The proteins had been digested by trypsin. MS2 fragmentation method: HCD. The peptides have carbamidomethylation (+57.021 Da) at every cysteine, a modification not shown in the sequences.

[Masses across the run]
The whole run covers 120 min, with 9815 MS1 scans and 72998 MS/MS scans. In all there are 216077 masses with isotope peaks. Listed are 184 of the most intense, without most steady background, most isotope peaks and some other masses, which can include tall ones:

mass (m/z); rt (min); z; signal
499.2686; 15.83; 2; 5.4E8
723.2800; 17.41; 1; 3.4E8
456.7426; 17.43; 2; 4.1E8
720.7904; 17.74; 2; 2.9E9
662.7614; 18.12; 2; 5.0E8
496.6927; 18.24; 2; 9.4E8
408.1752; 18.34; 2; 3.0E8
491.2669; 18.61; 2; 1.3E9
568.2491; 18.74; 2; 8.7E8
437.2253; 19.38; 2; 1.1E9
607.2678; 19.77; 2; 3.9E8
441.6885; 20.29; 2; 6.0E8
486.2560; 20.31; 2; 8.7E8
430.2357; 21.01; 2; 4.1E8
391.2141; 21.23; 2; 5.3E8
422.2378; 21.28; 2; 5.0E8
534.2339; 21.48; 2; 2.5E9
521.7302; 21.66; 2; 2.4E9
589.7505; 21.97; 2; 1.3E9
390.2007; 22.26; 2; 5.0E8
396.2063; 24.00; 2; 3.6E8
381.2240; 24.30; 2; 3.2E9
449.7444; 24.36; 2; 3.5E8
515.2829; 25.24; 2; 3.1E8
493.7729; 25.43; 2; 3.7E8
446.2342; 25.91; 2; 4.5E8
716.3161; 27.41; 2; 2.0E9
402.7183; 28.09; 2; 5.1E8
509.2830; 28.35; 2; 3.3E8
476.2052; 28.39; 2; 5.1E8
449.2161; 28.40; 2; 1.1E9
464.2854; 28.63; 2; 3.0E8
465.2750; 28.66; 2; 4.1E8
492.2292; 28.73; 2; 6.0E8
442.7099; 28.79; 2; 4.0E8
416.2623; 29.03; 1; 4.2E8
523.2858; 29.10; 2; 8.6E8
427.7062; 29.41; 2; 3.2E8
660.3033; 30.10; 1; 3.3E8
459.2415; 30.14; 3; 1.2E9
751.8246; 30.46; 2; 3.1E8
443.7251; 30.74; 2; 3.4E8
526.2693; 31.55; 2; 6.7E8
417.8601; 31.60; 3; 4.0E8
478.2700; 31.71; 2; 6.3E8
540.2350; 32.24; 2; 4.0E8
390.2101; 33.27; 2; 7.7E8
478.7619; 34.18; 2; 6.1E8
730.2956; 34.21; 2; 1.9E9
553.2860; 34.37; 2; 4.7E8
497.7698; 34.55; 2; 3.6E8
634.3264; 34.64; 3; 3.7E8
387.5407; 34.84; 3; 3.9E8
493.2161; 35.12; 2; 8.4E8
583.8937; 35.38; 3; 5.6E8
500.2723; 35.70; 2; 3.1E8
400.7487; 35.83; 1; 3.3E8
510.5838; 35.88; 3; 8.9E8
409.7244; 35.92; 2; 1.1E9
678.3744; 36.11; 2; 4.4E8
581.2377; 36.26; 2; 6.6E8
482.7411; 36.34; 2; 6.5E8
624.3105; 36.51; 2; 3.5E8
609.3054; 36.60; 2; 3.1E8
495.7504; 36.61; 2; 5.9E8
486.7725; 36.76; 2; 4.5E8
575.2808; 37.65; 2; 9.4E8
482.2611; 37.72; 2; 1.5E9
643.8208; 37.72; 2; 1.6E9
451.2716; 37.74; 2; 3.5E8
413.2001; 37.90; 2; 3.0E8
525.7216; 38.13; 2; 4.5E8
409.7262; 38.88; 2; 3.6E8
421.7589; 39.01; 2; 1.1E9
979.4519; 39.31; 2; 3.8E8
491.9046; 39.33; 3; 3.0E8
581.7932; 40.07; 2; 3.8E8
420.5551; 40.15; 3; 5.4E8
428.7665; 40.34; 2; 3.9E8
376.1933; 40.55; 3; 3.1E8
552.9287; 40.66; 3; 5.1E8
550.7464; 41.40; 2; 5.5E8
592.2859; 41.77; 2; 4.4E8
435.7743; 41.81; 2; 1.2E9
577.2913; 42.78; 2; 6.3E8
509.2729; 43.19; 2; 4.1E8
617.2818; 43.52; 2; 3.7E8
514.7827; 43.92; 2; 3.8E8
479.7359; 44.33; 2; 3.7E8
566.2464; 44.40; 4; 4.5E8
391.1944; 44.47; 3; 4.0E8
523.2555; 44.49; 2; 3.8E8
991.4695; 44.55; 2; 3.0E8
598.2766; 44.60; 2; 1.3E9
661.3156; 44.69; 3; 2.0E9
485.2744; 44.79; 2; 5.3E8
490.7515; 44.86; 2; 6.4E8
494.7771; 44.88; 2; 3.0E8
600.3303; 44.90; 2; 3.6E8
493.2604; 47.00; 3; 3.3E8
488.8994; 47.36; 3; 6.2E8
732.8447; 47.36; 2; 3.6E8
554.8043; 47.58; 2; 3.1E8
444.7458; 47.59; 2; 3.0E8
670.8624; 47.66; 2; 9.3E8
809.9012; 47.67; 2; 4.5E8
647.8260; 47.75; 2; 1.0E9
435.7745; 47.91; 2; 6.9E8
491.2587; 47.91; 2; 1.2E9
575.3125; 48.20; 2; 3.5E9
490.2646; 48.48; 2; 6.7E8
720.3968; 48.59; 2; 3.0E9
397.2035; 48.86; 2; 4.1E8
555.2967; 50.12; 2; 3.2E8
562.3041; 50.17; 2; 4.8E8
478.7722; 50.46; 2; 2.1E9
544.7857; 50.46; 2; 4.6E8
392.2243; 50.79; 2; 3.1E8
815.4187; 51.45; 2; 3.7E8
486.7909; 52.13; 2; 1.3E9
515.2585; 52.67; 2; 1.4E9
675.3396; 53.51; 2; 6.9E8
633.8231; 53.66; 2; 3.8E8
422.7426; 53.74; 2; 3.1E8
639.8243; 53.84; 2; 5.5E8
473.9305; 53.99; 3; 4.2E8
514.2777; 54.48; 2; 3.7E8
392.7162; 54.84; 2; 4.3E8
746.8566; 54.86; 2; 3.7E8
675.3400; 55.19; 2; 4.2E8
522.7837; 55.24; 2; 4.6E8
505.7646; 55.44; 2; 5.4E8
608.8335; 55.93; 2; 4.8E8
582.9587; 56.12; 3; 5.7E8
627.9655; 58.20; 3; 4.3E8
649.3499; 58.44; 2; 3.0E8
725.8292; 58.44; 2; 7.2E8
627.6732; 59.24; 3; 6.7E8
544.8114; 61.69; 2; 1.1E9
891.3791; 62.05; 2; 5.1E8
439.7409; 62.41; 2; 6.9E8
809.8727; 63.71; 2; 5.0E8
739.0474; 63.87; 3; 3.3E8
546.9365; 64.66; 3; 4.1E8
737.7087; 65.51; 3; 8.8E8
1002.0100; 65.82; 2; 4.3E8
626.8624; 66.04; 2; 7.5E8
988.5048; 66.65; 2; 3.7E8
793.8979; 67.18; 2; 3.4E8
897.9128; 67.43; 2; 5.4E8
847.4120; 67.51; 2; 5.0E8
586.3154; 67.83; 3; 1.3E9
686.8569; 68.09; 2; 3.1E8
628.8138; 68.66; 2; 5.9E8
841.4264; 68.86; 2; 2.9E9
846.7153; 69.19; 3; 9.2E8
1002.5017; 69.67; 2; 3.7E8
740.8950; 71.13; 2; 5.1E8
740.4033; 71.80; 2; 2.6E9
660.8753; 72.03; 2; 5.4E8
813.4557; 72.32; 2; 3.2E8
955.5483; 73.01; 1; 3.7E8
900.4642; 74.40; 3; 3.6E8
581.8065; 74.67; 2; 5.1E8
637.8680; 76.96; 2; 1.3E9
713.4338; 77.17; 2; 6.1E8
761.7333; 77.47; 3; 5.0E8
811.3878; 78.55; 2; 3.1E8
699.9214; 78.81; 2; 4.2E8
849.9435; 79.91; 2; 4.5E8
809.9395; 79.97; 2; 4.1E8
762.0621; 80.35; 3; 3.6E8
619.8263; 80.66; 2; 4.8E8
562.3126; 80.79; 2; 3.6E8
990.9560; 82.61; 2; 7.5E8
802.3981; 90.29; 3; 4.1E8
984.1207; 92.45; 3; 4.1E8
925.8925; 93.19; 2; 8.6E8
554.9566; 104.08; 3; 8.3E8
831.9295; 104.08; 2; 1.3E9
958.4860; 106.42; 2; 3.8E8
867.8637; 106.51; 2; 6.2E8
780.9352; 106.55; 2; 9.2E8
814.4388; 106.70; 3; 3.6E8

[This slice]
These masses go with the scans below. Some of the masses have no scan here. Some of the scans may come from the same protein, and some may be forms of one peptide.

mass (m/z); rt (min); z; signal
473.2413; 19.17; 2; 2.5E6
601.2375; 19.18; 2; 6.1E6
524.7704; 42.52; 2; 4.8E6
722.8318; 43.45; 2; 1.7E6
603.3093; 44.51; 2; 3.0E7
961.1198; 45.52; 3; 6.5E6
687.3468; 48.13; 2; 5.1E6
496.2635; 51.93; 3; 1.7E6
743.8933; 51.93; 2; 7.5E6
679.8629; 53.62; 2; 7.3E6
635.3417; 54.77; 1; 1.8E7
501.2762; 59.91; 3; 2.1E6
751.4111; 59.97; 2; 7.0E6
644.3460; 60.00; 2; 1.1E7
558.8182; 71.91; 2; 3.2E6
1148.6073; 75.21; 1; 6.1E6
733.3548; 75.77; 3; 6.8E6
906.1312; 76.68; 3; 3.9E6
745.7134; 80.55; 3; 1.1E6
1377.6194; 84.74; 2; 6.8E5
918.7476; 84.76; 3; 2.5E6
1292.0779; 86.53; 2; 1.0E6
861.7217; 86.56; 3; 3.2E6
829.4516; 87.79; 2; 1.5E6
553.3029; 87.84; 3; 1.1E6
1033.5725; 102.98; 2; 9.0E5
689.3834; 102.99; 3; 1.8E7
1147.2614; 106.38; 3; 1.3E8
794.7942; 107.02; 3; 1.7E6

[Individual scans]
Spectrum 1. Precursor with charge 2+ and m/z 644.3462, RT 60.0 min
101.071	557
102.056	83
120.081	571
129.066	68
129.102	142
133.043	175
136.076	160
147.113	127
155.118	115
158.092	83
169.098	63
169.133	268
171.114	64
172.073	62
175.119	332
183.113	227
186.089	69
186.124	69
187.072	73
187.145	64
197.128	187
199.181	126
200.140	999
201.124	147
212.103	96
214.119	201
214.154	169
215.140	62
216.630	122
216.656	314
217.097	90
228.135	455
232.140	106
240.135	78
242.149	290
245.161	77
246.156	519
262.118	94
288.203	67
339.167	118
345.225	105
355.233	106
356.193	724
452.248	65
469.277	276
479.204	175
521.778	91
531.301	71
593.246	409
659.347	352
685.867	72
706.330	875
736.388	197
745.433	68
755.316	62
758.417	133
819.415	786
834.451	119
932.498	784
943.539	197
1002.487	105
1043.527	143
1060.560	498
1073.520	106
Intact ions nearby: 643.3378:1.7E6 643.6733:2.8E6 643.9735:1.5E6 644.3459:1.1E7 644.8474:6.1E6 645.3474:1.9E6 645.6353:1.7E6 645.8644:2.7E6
Plausible peptides: {"NLQLILNSCGR": "99%"}
Identified fragments: 101.07 [imm(Q)] | 133.04 [imm(C(cam))] | 158.09 [y1-NH3] | 175.12 [y1] | 200.14 [a2] | 214.15 [internal LQ-CO] | 228.14 [b2] | 232.14 [y2] | 242.15 [internal LQ] | 339.17 [b3-NH3] | 355.23 [internal LQL] | 356.19 [b3] | 452.25 [b4-NH3] | 469.28 [b4] | 479.20 [y4] | 521.78 [y9-H2O 2+] | 593.25 [y5] | 706.33 [y6] | 819.42 [y7] | 932.50 [y8] | 1043.53 [y9-NH3] | 1060.56 [y9]
Likely also present: VNADEVGGEALGR, 2+, precursor 643.82. Ions: 214.12 [b2] | 345.23 [y3] | 659.35 [y7] | 758.42 [y8] | 1002.49 [y10] | 1073.52 [y11]

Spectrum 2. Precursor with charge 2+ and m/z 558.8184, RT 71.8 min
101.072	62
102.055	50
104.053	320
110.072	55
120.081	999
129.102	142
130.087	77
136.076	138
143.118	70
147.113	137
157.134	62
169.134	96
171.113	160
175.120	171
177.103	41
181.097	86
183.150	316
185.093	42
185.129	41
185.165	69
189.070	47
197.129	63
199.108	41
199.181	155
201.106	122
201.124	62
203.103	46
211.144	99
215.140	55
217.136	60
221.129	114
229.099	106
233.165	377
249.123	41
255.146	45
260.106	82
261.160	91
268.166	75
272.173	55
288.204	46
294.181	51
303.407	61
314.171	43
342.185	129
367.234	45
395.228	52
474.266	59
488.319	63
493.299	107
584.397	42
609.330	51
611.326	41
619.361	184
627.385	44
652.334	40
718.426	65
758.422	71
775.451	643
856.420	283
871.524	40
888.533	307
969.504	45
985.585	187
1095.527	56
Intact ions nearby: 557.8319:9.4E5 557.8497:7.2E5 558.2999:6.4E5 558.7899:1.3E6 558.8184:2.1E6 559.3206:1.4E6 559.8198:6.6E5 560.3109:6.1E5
Plausible peptides: {"MPIGVMVTLR": "99%"}
Identified fragments: 104.05 [imm(M)] | 175.12 [y1] | 201.11 [a2] | 229.10 [b2] | 268.17 [internal PIG] | 288.20 [y2] | 342.19 [b3] | 367.23 [internal PIGV] | 488.32 [y4] | 493.30 [y9 2+] | 619.36 [y5] | 718.43 [y6] | 758.42 [y7-NH3] | 775.45 [y7] | 888.53 [y8] | 985.59 [y9]
Likely also present: FLGFEQTFK, 2+, precursor 558.79. Ions: 147.11 [y1] | 261.16 [b2] | 294.18 [y2] | 395.23 [y3] | 652.33 [y5] | 856.42 [y7] | 969.50 [y8]

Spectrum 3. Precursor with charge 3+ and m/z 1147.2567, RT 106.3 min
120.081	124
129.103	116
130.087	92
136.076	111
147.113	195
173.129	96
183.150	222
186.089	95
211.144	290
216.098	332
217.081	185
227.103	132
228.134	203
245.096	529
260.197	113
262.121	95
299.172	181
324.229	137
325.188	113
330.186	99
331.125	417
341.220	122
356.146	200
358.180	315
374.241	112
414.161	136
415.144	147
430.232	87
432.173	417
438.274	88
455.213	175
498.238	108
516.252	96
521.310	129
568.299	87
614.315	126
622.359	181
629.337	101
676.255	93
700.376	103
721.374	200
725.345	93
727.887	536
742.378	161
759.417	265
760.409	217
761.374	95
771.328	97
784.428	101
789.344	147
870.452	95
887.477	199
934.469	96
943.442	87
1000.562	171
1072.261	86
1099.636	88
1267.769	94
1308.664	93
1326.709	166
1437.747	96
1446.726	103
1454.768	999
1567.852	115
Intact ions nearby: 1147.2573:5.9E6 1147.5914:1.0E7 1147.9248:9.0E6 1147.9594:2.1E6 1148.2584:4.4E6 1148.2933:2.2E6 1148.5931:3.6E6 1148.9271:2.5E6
Plausible peptides: {"TNDTPM(+15.99)IGTLAGANSLLN(+0.98)ALPEEVIQHTFNLK": "40%", "TNDTPM(+15.99)IGTLAGAN(+0.98)SLLNALPEEVIQHTFNLK": "35%", "TNDTPM(+15.99)IGTLAGANSLLNALPEEVIQHTFNLK with an M+1 precursor": "15%"}
Identified fragments (best match): 120.08 [imm(F)] | 129.10 [y1-H2O] | 130.09 [y1-NH3] | 147.11 [y1] | 183.15 [internal LP-CO] | 186.09 [internal AN] | 211.14 [internal LP] | 216.10 [b2] | 217.08 [internal DT] | 227.10 [internal PE] | 228.13 [internal NL] | 245.10 [internal PM(+15.99)] | 260.20 [y2] | 262.12 [internal FN] | 331.13 [b3] | 341.22 [internal VIQ] | 356.15 [internal PEE] | 358.18 [internal PM(+15.99)I] | 374.24 [y3] | 414.16 [b4-H2O] | 415.14 [b4-NH3] | 432.17 [b4] | 455.21 [internal PEEV] | 516.25 [internal PM(+15.99)IGT] | 521.31 [y4] | 568.30 [internal PEEVI] | 622.36 [y5] | 629.34 [internal PM(+15.99)IGTL] | 725.35 [b7-CH4SO] | 727.89 [y12 2+] | 759.42 [y6] | 784.43 [y13 2+] | 789.34 [b7] | 870.45 [y7-NH3] | 887.48 [y7] | 1000.56 [y8] | 1099.64 [y9] | 1437.75 [y12-NH3] | 1454.77 [y12] | 1567.85 [y13]

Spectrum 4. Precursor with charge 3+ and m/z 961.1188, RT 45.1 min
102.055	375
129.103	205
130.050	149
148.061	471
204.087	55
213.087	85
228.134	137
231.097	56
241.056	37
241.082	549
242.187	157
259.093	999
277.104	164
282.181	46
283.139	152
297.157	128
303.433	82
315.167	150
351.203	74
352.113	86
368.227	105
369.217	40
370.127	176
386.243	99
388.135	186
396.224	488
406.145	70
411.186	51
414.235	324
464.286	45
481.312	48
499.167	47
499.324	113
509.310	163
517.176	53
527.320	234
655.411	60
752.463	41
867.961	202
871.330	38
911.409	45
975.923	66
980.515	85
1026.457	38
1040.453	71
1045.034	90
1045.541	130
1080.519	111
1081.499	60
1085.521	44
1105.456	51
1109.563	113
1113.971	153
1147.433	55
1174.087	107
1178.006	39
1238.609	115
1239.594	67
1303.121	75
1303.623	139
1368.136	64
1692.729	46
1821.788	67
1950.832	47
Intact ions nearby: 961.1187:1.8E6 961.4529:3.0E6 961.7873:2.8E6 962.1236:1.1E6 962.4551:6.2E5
Plausible peptides: {"GGLSVIKPPTDEQQQRPQEEEEEEE": "99%"}
Identified fragments: 102.06 [imm(E)] | 130.05 [y1-H2O] | 148.06 [y1] | 228.13 [b3] | 242.19 [internal IK] | 259.09 [y2-H2O] | 277.10 [y2] | 297.16 [b4-H2O] | 315.17 [b4] | 368.23 [b8-NH3 2+] | 386.24 [a5] | 388.14 [y3-H2O] | 396.22 [b5-H2O] | 406.15 [y3] | 411.19 [internal PPTD] | 414.24 [b5] | 499.32 [a6] | 509.31 [b6-H2O] | 517.18 [y4-H2O] | 527.32 [b6] | 655.41 [b7] | 752.46 [b8] | 867.96 [b16 2+] | 980.52 [b18 2+] | 1045.03 [b19 2+] | 1045.54 [b19 2+ isotope] | 1105.46 [y18-NH3 2+] | 1109.56 [b20 2+] | 1113.97 [y18 2+] | 1147.43 [y9] | 1174.09 [b21 2+] | 1178.01 [y19 2+] | 1238.61 [b22 2+] | 1303.12 [b23 2+] | 1303.62 [b23 2+ isotope]

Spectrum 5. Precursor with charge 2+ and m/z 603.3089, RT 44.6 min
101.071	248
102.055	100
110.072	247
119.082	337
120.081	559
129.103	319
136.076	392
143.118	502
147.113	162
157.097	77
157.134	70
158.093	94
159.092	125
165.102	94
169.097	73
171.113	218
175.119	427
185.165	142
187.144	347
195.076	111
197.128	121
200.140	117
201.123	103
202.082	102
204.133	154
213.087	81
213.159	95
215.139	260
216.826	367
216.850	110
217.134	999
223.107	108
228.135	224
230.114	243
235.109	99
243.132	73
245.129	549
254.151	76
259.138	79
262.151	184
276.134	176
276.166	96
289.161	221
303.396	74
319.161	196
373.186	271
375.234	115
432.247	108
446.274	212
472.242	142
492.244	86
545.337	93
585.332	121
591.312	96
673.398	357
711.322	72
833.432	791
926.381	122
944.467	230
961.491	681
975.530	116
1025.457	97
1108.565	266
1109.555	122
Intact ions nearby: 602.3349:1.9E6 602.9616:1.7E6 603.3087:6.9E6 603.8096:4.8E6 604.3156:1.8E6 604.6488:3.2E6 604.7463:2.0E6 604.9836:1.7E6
Plausible peptides: {"PFQCAGVALSR": "99%"}
Identified fragments: 101.07 [imm(Q)] | 120.08 [imm(F)] | 129.10 [internal GV-CO] | 143.12 [internal VA-CO] | 157.10 [internal GV] | 158.09 [y1-NH3] | 171.11 [internal VA] | 175.12 [y1] | 201.12 [internal LS] | 217.13 [a2] | 228.14 [internal AGV] | 245.13 [b2] | 262.15 [y2] | 276.13 [internal FQ] | 373.19 [b3] | 375.23 [y3] | 446.27 [y4] | 472.24 [y9-H2O 2+] | 545.34 [y5] | 585.33 [y6-NH3] | 673.40 [y7] | 833.43 [y8] | 944.47 [b9] | 961.49 [y9] | 1108.57 [y10]

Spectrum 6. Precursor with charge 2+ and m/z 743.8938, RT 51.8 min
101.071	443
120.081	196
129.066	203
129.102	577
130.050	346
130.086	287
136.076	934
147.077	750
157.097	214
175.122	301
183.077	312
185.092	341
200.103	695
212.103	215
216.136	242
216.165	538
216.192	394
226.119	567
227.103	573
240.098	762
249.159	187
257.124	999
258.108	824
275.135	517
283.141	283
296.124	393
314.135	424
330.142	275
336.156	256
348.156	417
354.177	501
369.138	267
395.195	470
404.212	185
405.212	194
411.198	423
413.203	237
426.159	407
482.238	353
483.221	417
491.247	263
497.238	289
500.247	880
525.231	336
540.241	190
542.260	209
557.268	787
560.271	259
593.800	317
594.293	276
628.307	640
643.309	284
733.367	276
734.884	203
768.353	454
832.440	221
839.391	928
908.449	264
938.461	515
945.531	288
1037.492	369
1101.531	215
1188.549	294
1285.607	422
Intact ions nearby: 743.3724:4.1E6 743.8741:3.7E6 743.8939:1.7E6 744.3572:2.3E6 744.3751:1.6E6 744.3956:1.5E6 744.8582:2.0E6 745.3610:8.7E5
Plausible peptides: {"QQEGVIVELSKEQ": "90%", "QQEGVIVEISKEQ": "10%"}
Identified fragments (best match): 101.07 [a1] | 129.07 [y1-H2O] | 130.05 [y1-NH3] | 147.08 [y1] | 240.10 [b2-NH3] | 257.12 [b2] | 258.11 [y2-H2O] | 369.14 [b3-NH3] | 404.21 [y3] | 426.16 [b4-NH3] | 491.25 [y4] | 525.23 [b5-NH3] | 542.26 [b5] | 733.37 [y6] | 734.88 [precursor-H2O 2+] | 832.44 [y7] | 945.53 [y8]

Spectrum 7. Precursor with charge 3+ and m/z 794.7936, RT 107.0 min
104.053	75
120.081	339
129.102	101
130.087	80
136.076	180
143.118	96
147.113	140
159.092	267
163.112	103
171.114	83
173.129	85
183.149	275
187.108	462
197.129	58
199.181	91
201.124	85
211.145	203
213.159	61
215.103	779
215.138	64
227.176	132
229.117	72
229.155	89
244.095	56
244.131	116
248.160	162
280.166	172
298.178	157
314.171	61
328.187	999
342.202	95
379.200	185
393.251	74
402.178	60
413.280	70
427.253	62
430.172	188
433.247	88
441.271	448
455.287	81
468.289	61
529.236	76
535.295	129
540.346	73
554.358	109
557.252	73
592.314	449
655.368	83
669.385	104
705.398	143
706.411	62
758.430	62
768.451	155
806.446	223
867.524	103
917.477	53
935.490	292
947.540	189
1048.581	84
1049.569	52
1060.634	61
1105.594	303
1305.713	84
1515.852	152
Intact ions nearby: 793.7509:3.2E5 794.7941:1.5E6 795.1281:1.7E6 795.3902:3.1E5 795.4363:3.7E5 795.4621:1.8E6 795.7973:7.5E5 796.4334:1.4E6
Plausible peptides: none found

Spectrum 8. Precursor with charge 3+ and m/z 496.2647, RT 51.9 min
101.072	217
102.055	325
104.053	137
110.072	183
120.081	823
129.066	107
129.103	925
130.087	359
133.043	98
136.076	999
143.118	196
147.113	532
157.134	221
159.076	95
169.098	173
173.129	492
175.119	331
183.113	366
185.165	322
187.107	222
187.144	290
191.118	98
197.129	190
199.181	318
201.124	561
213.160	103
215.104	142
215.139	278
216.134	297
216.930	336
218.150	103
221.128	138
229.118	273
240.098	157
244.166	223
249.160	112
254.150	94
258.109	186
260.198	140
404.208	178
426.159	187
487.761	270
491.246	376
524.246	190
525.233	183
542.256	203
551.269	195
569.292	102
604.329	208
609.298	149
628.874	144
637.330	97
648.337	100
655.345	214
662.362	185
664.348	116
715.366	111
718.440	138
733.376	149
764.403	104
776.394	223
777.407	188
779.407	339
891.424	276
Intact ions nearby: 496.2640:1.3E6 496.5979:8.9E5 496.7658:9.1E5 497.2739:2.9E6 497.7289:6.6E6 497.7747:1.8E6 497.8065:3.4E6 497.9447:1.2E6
Same neutral mass as scan 6, at another charge and at about the same time. The peaks in common include that scan's b5, y3, y4 and y6.
Plausible peptides: {"QQEGVIVELSKEQ": "90%", "QQEGVIVEISKEQ": "10%"}
Identified fragments (best match): 101.07 [a1] | 102.06 [imm(E)] | 129.07 [y1-H2O] | 240.10 [b2-NH3] | 258.11 [y2-H2O] | 404.21 [y3] | 426.16 [b4-NH3] | 491.25 [y4] | 524.25 [b5-H2O] | 525.23 [b5-NH3] | 542.26 [b5] | 604.33 [y5] | 637.33 [b6-H2O] | 655.35 [b6] | 715.37 [y6-H2O] | 733.38 [y6]

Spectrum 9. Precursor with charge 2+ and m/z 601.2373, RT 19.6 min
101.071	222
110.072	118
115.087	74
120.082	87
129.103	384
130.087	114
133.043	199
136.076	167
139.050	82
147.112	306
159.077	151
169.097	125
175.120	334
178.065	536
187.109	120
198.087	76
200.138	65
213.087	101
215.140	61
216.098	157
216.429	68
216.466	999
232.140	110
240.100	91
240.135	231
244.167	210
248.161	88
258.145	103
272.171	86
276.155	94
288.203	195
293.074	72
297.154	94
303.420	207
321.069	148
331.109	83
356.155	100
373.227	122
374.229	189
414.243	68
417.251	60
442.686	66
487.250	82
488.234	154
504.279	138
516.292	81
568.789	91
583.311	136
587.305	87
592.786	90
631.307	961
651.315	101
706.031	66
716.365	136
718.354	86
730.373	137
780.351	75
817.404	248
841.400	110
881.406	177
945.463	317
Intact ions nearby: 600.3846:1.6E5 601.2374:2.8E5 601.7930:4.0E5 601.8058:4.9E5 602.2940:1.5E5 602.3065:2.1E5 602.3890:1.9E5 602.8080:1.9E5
Plausible peptides: {"CCTEM(+15.99)SELR": "99%"}
Identified fragments: 133.04 [a1] | 175.12 [y1] | 288.20 [y2] | 293.07 [a2] | 321.07 [b2] | 417.25 [y3] | 487.25 [y4-NH3] | 504.28 [y4] | 651.32 [y5] | 716.37 [y6-CH4SO] | 780.35 [y6] | 817.40 [y7-CH4SO] | 881.41 [y7]

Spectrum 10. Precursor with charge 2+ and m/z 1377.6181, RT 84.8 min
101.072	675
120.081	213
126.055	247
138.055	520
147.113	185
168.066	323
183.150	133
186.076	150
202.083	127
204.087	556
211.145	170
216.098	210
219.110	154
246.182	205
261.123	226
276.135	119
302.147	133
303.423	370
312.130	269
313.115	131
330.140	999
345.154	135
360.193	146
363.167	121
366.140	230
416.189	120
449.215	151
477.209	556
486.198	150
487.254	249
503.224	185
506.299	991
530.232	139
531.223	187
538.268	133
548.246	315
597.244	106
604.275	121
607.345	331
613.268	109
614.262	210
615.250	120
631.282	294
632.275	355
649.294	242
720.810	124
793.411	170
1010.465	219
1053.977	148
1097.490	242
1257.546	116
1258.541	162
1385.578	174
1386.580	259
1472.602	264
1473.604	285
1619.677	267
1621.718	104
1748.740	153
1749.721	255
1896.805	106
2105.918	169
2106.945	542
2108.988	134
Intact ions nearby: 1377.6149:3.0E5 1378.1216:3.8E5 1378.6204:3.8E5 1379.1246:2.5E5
Plausible peptides: {"NSQFATPLFEFSGACSGCGETPYVK": "99%"}
Identified fragments: 101.07 [imm(Q)] | 120.08 [imm(F)] | 147.11 [y1] | 183.15 [internal PL-CO] | 202.08 [b2] | 211.15 [internal PL] | 216.10 [internal SQ] | 246.18 [y2] | 261.12 [internal PY] | 276.14 [internal QF] | 302.15 [a3] | 312.13 [b3-H2O] | 313.12 [b3-NH3] | 330.14 [b3] | 345.15 [internal SQF-H2O] | 360.19 [internal PYV] | 363.17 [internal SQF] | 449.22 [a4] | 477.21 [b4] | 487.25 [internal PLFE] | 506.30 [y4] | 530.23 [b5-H2O] | 531.22 [b5-NH3] | 548.25 [b5] | 607.35 [y5] | 631.28 [b6-H2O] | 632.28 [b6-NH3] | 649.29 [b6] | 793.41 [y7] | 1010.47 [y9] | 1097.49 [y10] | 1257.55 [y11] | 1258.54 [y11 isotope] | 1385.58 [y13] | 1386.58 [y13 isotope] | 1472.60 [y14] | 1473.60 [y14 isotope] | 1619.68 [y15] | 1748.74 [y16] | 2105.92 [y19]

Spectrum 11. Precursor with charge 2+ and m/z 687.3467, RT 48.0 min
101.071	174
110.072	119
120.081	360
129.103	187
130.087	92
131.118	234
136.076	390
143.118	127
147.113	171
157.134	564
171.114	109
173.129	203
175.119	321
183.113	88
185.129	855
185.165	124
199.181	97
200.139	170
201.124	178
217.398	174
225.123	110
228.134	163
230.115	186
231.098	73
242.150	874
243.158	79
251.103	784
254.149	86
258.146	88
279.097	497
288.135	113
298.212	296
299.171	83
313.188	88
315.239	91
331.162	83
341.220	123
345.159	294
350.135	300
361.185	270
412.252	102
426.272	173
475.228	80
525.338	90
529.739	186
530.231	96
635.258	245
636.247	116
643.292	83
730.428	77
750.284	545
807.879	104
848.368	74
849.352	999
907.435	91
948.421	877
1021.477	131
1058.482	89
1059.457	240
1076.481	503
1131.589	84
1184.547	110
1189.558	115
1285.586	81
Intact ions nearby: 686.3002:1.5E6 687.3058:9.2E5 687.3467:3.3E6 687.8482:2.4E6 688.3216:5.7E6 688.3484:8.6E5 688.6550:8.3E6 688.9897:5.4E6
Plausible peptides: {"ALIQVVN(+0.98)CNGER": "90%", "ALIQVVNCN(+0.98)GER": "5%"}
Identified fragments (best match): 101.07 [imm(Q)] | 157.13 [a2] | 175.12 [y1] | 185.13 [b2] | 200.14 [internal QV-CO] | 228.13 [internal QV] | 242.15 [internal IQ] | 298.21 [b3] | 341.22 [internal IQV] | 361.19 [y3] | 426.27 [b4] | 475.23 [y4] | 525.34 [b5] | 529.74 [y9-H2O 2+] | 530.23 [y9-NH3 2+] | 635.26 [y5] | 750.28 [y6] | 849.35 [y7] | 948.42 [y8] | 1059.46 [y9-NH3] | 1076.48 [y9] | 1189.56 [y10]

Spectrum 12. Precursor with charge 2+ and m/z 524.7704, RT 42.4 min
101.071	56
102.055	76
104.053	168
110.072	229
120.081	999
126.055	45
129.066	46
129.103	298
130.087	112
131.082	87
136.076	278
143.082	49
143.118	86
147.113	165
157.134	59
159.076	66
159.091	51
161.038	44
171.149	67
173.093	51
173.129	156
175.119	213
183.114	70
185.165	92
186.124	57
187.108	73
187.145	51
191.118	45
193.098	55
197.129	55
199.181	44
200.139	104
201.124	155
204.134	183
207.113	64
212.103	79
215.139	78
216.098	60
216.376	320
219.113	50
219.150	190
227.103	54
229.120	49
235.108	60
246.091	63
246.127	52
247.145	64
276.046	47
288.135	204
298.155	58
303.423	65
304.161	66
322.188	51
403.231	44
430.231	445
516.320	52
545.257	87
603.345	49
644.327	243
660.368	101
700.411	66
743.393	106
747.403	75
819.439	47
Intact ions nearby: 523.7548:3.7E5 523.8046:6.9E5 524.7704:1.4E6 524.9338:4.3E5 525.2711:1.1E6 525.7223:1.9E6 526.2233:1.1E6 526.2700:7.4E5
Plausible peptides: {"GTFVVN(+0.98)PEGK": "99%"}
Identified fragments: 102.06 [imm(E)] | 120.08 [imm(F)] | 129.10 [y1-H2O] | 130.09 [y1-NH3] | 131.08 [a2] | 147.11 [y1] | 159.08 [b2] | 186.12 [y2-H2O] | 187.11 [y2-NH3] | 204.13 [y2] | 288.14 [b3-H2O] | 430.23 [y4] | 545.26 [y5] | 644.33 [y6] | 743.39 [y7]

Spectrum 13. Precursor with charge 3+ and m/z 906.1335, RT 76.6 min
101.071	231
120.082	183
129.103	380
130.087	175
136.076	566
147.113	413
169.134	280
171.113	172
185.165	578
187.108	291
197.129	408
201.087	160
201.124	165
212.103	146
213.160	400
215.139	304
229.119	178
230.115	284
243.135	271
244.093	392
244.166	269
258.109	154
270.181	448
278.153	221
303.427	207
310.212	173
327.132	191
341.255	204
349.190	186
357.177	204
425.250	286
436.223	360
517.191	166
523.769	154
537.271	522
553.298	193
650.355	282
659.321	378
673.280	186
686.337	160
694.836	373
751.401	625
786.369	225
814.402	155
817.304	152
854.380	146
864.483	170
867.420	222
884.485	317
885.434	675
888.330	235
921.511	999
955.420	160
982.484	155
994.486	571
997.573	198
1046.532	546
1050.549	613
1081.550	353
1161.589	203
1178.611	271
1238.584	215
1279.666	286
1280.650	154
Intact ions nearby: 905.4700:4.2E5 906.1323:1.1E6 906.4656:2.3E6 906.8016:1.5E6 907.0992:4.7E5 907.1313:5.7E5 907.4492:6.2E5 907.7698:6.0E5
Plausible peptides: {"IEVLFEHNVVGLFGDNGVEGMNVVK with an M+1 precursor": "55%", "none of these": "45%"}
Identified fragments: 120.08 [imm(F)] | 129.10 [y1-H2O] | 130.09 [y1-NH3] | 147.11 [y1] | 215.14 [a2] | 243.14 [b2] | 523.77 [y10 2+] | 982.48 [b8] | 1046.53 [y10]

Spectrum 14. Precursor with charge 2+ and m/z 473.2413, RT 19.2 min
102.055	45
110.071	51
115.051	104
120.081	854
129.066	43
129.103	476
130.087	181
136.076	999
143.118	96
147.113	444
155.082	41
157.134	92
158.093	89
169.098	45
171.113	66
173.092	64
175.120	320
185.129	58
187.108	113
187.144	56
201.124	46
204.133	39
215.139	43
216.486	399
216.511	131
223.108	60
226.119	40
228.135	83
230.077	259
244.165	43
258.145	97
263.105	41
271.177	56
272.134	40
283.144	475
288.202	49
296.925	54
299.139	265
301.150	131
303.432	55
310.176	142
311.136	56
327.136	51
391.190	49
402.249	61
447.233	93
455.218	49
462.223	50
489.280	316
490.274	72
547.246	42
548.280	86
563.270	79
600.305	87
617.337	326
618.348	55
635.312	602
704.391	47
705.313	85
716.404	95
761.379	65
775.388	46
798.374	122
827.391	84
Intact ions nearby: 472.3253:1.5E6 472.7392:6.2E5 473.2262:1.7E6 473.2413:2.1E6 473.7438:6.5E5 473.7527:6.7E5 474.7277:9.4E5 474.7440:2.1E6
Plausible peptides: {"GGDVQSNLR": "99%"}
Identified fragments: 115.05 [b2] | 158.09 [y1-NH3] | 175.12 [y1] | 230.08 [b3] | 271.18 [y2-NH3] | 288.20 [y2] | 311.14 [b4-H2O] | 402.25 [y3] | 489.28 [y4] | 600.31 [y5-NH3] | 617.34 [y5] | 716.40 [y6]

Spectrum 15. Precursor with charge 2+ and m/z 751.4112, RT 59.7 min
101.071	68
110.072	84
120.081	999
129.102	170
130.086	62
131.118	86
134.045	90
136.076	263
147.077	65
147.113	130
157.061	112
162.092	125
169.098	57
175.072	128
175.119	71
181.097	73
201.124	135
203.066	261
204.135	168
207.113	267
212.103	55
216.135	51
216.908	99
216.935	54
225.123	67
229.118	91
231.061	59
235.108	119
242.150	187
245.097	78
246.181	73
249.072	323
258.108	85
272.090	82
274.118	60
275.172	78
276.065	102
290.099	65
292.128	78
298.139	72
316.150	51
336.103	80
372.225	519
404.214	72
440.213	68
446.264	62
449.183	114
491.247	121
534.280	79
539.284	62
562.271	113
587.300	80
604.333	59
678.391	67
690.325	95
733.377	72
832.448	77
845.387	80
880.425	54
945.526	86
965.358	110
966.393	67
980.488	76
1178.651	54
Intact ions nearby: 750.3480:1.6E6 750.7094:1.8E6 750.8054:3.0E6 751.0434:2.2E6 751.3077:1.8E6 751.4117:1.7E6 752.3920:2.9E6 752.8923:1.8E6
Plausible peptides: {"LQESVIVEISKEQ": "90%"}
Identified fragments: 101.07 [imm(Q)] | 147.08 [y1] | 225.12 [b2-NH3] | 242.15 [b2] | 258.11 [y2-H2O] | 404.21 [y3] | 440.21 [b4-H2O] | 491.25 [y4] | 539.28 [b5-H2O] | 587.30 [y5-NH3] | 604.33 [y5] | 733.38 [y6] | 832.45 [y7] | 945.53 [y8]

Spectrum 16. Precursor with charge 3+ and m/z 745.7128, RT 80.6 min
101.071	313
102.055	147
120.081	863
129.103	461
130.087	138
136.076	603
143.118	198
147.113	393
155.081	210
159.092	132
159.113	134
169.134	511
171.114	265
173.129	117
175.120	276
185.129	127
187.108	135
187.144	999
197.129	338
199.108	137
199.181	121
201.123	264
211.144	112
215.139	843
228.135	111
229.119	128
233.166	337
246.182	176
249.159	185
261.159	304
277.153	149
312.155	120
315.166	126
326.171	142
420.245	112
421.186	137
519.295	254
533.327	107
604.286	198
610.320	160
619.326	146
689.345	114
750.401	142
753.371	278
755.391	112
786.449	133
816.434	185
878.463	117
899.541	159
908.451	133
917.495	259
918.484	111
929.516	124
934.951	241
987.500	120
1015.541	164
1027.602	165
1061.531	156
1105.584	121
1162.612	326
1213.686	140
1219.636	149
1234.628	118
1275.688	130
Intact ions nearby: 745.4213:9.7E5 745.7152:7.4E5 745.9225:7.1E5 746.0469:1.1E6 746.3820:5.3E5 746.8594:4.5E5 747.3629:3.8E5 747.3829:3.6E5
Plausible peptides: {"IGPVDEDFKEGGLQFIDEVK": "99%"}
Identified fragments: 101.07 [imm(Q)] | 102.06 [imm(E)] | 120.08 [imm(F)] | 129.10 [y1-H2O] | 130.09 [y1-NH3] | 143.12 [a2] | 147.11 [y1] | 171.11 [b2] | 228.14 [internal GGL] | 246.18 [y2] | 312.16 [internal PVD] | 315.17 [internal KEG] | 750.40 [y6] | 755.39 [y13 2+] | 878.46 [y7] | 934.95 [y16 2+] | 1061.53 [y19 2+] | 1105.58 [y10] | 1234.63 [y11]

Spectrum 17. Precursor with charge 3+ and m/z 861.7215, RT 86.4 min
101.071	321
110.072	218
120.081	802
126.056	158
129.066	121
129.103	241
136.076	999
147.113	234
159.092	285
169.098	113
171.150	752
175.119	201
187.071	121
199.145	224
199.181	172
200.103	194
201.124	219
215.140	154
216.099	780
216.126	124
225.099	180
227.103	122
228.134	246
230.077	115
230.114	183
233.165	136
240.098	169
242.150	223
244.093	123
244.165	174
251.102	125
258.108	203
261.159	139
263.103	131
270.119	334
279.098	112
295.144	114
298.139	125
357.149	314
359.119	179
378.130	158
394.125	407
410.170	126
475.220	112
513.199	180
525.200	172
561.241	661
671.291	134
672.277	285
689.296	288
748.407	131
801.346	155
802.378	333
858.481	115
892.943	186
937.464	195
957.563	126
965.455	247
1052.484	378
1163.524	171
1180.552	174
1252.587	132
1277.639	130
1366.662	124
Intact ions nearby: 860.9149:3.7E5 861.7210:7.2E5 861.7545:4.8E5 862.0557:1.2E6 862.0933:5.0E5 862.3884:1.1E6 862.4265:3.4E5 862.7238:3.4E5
Plausible peptides: {"YDDFFLSSTQAQQSYLQGFSHN": "99%"}
Identified fragments: 101.07 [imm(Q)] | 110.07 [imm(H)] | 120.08 [imm(F)] | 136.08 [imm(Y)] | 200.10 [internal QA] | 201.12 [internal LS] | 216.10 [internal QS] | 225.10 [internal SH] | 230.11 [internal TQ] | 233.17 [internal FL-CO] | 242.15 [internal LQ] | 251.10 [a2] | 261.16 [internal FL] | 263.10 [internal DF] | 270.12 [y2] | 279.10 [b2] | 295.14 [internal FF] | 357.15 [y3] | 378.13 [internal DDF] | 394.13 [b3] | 410.17 [internal DFF] | 525.20 [internal DDFF] | 561.24 [y5] | 671.29 [y6-H2O] | 672.28 [y6-NH3] | 689.30 [y6] | 801.35 [b6] | 802.38 [y7] | 965.46 [y8] | 1052.48 [y9] | 1163.52 [y10-NH3] | 1180.55 [y10]

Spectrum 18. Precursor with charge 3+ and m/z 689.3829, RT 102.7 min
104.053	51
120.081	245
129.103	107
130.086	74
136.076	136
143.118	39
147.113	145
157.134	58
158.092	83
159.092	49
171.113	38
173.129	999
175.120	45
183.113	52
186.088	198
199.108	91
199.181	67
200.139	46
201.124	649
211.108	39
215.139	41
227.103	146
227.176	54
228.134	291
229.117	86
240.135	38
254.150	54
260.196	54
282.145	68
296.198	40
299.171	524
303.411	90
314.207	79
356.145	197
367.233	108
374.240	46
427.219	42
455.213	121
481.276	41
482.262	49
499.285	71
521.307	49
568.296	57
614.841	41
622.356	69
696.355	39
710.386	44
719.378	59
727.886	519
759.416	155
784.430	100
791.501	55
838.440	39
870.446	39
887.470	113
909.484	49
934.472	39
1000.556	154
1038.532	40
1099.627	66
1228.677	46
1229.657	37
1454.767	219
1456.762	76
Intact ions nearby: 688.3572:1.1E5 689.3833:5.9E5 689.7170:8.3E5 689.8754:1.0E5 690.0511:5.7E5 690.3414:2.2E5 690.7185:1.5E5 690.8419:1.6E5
Plausible peptides: {"SLLNALPEEVIQHTFNLK": "99%"}
Identified fragments: 120.08 [imm(F)] | 129.10 [y1-H2O] | 130.09 [y1-NH3] | 147.11 [y1] | 158.09 [internal NA-CO] | 173.13 [a2] | 183.11 [b2-H2O] | 186.09 [internal NA] | 199.11 [internal PE-CO] | 199.18 [internal LL-CO] | 200.14 [internal LN-CO] | 201.12 [b2] | 211.11 [internal EV-H2O] | 227.10 [internal PE] | 227.18 [internal LL] | 228.13 [internal LN] | 229.12 [internal EV] | 260.20 [y2] | 296.20 [b3-H2O] | 299.17 [internal LNA] | 314.21 [b3] | 356.15 [internal PEE] | 374.24 [y3] | 455.21 [internal PEEV] | 481.28 [b5-H2O] | 482.26 [b5-NH3] | 499.29 [b5] | 521.31 [y4] | 568.30 [internal PEEVI] | 614.84 [y10 2+] | 622.36 [y5] | 696.36 [internal PEEVIQ] | 719.38 [y12-NH3 2+] | 727.89 [y12 2+] | 759.42 [y6] | 784.43 [y13 2+] | 838.44 [b15-NH3 2+] | 870.45 [y7-NH3] | 887.47 [y7] | 1000.56 [y8] | 1099.63 [y9] | 1228.68 [y10] | 1454.77 [y12]

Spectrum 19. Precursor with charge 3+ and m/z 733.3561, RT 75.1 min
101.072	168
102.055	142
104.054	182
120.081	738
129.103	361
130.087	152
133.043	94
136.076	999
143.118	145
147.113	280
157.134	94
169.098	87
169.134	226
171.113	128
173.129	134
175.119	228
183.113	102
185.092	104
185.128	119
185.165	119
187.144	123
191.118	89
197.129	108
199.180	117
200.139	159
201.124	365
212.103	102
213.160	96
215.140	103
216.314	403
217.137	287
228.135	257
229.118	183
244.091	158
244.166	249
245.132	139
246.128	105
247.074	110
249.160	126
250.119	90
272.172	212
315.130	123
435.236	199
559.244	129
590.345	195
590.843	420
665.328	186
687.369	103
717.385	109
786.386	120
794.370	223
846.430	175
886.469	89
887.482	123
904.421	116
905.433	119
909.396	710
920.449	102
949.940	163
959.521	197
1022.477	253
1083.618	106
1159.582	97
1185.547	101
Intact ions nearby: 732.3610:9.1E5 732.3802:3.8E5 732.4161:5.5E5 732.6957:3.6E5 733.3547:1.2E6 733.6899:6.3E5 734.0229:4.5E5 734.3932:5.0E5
Plausible peptides: {"LMNEAININYIDETEYPR": "99%"}
Identified fragments: 102.06 [imm(E)] | 104.05 [imm(M)] | 136.08 [imm(Y)] | 175.12 [y1] | 217.14 [a2] | 245.13 [b2] | 272.17 [y2] | 315.13 [internal NEA] | 435.24 [y3] | 665.33 [y5] | 786.39 [b7] | 794.37 [y6] | 909.40 [y7] | 920.45 [y15 2+] | 1022.48 [y8] | 1185.55 [y9]

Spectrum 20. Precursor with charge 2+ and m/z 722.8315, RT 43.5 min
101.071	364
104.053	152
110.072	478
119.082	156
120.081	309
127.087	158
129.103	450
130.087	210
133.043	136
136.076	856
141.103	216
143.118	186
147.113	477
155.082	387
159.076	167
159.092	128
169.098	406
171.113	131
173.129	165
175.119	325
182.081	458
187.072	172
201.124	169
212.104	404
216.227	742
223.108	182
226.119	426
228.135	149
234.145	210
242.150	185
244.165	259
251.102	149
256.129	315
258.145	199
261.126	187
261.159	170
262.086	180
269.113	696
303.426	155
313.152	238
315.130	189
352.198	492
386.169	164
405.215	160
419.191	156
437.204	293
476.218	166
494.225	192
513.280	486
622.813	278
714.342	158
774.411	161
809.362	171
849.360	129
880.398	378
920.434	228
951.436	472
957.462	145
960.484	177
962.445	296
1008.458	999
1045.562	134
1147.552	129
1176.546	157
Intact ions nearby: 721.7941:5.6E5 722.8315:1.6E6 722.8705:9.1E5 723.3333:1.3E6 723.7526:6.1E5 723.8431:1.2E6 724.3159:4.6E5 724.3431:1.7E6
Plausible peptides: {"TLHPDNMAAGPASY": "99%"}
Identified fragments: 104.05 [imm(M)] | 110.07 [imm(H)] | 136.08 [imm(Y)] | 182.08 [y1] | 226.12 [internal AGP] | 251.10 [y2-H2O] | 256.13 [internal PAS] | 269.11 [y2] | 313.15 [internal GPAS] | 352.20 [b3] | 419.19 [y4-H2O] | 437.20 [y4] | 476.22 [b9 2+] | 494.23 [y5] | 809.36 [b7] | 880.40 [b8] | 951.44 [b9] | 1008.46 [b10] | 1176.55 [b12]

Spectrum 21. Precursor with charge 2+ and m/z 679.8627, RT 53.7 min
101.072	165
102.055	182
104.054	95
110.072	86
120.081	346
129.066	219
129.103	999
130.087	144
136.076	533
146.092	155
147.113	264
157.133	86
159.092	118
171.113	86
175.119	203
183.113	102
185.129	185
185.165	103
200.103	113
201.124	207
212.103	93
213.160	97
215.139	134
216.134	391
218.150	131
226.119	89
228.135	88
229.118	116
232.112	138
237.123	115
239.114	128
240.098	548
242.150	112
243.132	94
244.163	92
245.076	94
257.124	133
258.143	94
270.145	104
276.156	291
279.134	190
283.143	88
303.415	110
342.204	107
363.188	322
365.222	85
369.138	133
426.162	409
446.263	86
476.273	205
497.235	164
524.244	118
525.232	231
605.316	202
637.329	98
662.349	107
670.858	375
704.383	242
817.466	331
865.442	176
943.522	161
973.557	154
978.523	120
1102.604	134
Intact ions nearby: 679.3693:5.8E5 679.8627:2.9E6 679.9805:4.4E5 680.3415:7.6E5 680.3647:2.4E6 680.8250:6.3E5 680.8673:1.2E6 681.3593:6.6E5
Against scan 8, the neutral mass is about 128.06 Da lighter. Moved by the same mass: scan 8's y4 to 363.19 (y3 here), y5 to 476.27 (y4 here), y6 to 605.32 (y5 here).
Plausible peptides: {"QQEGVIVELSKE": "90%", "QQEGVIVEISKE": "10%"}
Identified fragments (best match): 101.07 [a1] | 102.06 [imm(E)] | 239.11 [b2-H2O] | 240.10 [b2-NH3] | 257.12 [b2] | 258.14 [y2-H2O] | 276.16 [y2] | 342.20 [internal IVE] | 363.19 [y3] | 369.14 [b3-NH3] | 426.16 [b4-NH3] | 476.27 [y4] | 524.24 [b5-H2O] | 525.23 [b5-NH3] | 605.32 [y5] | 637.33 [b6-H2O] | 670.86 [precursor-H2O 2+] | 704.38 [y6] | 817.47 [y7] | 865.44 [b8-H2O] | 973.56 [y9] | 978.52 [b9-H2O] | 1102.60 [y10]

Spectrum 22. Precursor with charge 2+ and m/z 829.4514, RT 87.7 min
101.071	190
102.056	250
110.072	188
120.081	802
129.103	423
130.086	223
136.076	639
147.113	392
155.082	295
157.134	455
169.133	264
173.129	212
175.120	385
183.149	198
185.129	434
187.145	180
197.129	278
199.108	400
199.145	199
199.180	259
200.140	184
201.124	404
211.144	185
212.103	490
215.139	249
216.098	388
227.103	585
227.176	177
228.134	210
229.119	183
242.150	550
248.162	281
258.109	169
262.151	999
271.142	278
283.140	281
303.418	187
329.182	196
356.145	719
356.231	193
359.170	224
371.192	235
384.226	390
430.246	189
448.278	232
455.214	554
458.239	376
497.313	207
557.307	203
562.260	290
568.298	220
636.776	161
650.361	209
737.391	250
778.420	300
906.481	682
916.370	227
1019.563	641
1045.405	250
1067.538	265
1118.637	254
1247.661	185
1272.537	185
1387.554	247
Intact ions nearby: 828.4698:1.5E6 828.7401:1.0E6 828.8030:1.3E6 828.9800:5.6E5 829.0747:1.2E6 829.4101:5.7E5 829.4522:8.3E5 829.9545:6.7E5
Plausible peptides: {"ALPEEVIQQTFNLR": "99%"}
Identified fragments: 101.07 [imm(Q)] | 102.06 [imm(E)] | 120.08 [imm(F)] | 157.13 [a2] | 175.12 [y1] | 185.13 [b2] | 356.15 [internal PEE] | 455.21 [internal PEEV] | 568.30 [internal PEEVI] | 650.36 [y5] | 737.39 [y12 2+] | 778.42 [y6] | 906.48 [y7] | 1019.56 [y8] | 1118.64 [y9] | 1247.66 [y10]

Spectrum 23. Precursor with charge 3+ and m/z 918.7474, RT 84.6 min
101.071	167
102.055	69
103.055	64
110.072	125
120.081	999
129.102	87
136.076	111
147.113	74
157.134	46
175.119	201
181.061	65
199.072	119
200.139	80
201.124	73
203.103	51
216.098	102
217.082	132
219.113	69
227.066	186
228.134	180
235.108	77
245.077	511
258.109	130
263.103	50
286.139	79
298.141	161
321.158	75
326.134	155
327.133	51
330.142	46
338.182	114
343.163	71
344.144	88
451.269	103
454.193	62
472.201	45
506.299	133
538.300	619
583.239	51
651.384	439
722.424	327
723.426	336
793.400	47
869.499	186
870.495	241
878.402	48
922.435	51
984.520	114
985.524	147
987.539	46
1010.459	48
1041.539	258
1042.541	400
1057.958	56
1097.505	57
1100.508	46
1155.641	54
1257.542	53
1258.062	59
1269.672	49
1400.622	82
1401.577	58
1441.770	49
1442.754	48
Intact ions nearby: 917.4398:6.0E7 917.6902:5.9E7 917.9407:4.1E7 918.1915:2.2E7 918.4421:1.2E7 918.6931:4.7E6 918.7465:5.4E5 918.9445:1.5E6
The same neutral mass as scan 10, in a different charge state and at about the same time. The peaks in common include scan 10's b3, y1, y4, y7, y9, y10 and y11.
Plausible peptides: {"NSQFATPLFEFSGACSGCGETPYVK": "90%"}
Identified fragments: 101.07 [imm(Q)] | 102.06 [imm(E)] | 120.08 [imm(F)] | 129.10 [y1-H2O] | 136.08 [imm(Y)] | 147.11 [y1] | 330.14 [b3] | 506.30 [y4] | 793.40 [y7] | 1010.46 [y9] | 1097.51 [y10] | 1257.54 [y11]

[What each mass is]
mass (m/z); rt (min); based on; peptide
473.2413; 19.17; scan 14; GGDVQSNLR
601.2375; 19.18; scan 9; CCTEM(+15.99)SELR
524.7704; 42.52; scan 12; GTFVVN(+0.98)PEGK
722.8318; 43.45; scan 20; TLHPDNMAAGPASY
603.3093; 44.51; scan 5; PFQCAGVALSR
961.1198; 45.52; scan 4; GGLSVIKPPTDEQQQRPQEEEEEEE
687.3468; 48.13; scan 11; ALIQVVN(+0.98)CNGER (site uncertain)
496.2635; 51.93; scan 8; QQEGVIVELSKEQ
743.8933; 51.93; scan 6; QQEGVIVELSKEQ
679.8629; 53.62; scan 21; QQEGVIVELSKE
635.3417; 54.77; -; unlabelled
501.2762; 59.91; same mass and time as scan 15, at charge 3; LQESVIVEISKEQ
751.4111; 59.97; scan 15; LQESVIVEISKEQ
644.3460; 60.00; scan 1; NLQLILNSCGR
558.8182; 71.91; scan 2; MPIGVMVTLR
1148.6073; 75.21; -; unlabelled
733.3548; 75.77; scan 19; LMNEAININYIDETEYPR
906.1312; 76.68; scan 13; IEVLFEHNVVGLFGDNGVEGMNVVK with an M+1 precursor (uncertain)
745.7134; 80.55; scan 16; IGPVDEDFKEGGLQFIDEVK
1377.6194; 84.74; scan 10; NSQFATPLFEFSGACSGCGETPYVK
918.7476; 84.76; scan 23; NSQFATPLFEFSGACSGCGETPYVK
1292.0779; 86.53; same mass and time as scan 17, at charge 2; YDDFFLSSTQAQQSYLQGFSHN
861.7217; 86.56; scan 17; YDDFFLSSTQAQQSYLQGFSHN
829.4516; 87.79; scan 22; ALPEEVIQQTFNLR
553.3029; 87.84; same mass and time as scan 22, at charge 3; ALPEEVIQQTFNLR
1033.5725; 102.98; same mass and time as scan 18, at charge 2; SLLNALPEEVIQHTFNLK
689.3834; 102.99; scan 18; SLLNALPEEVIQHTFNLK
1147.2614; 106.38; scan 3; TNDTPM(+15.99)IGTLAGANSLLN(+0.98)ALPEEVIQHTFNLK (modification uncertain)
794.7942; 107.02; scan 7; unlabelled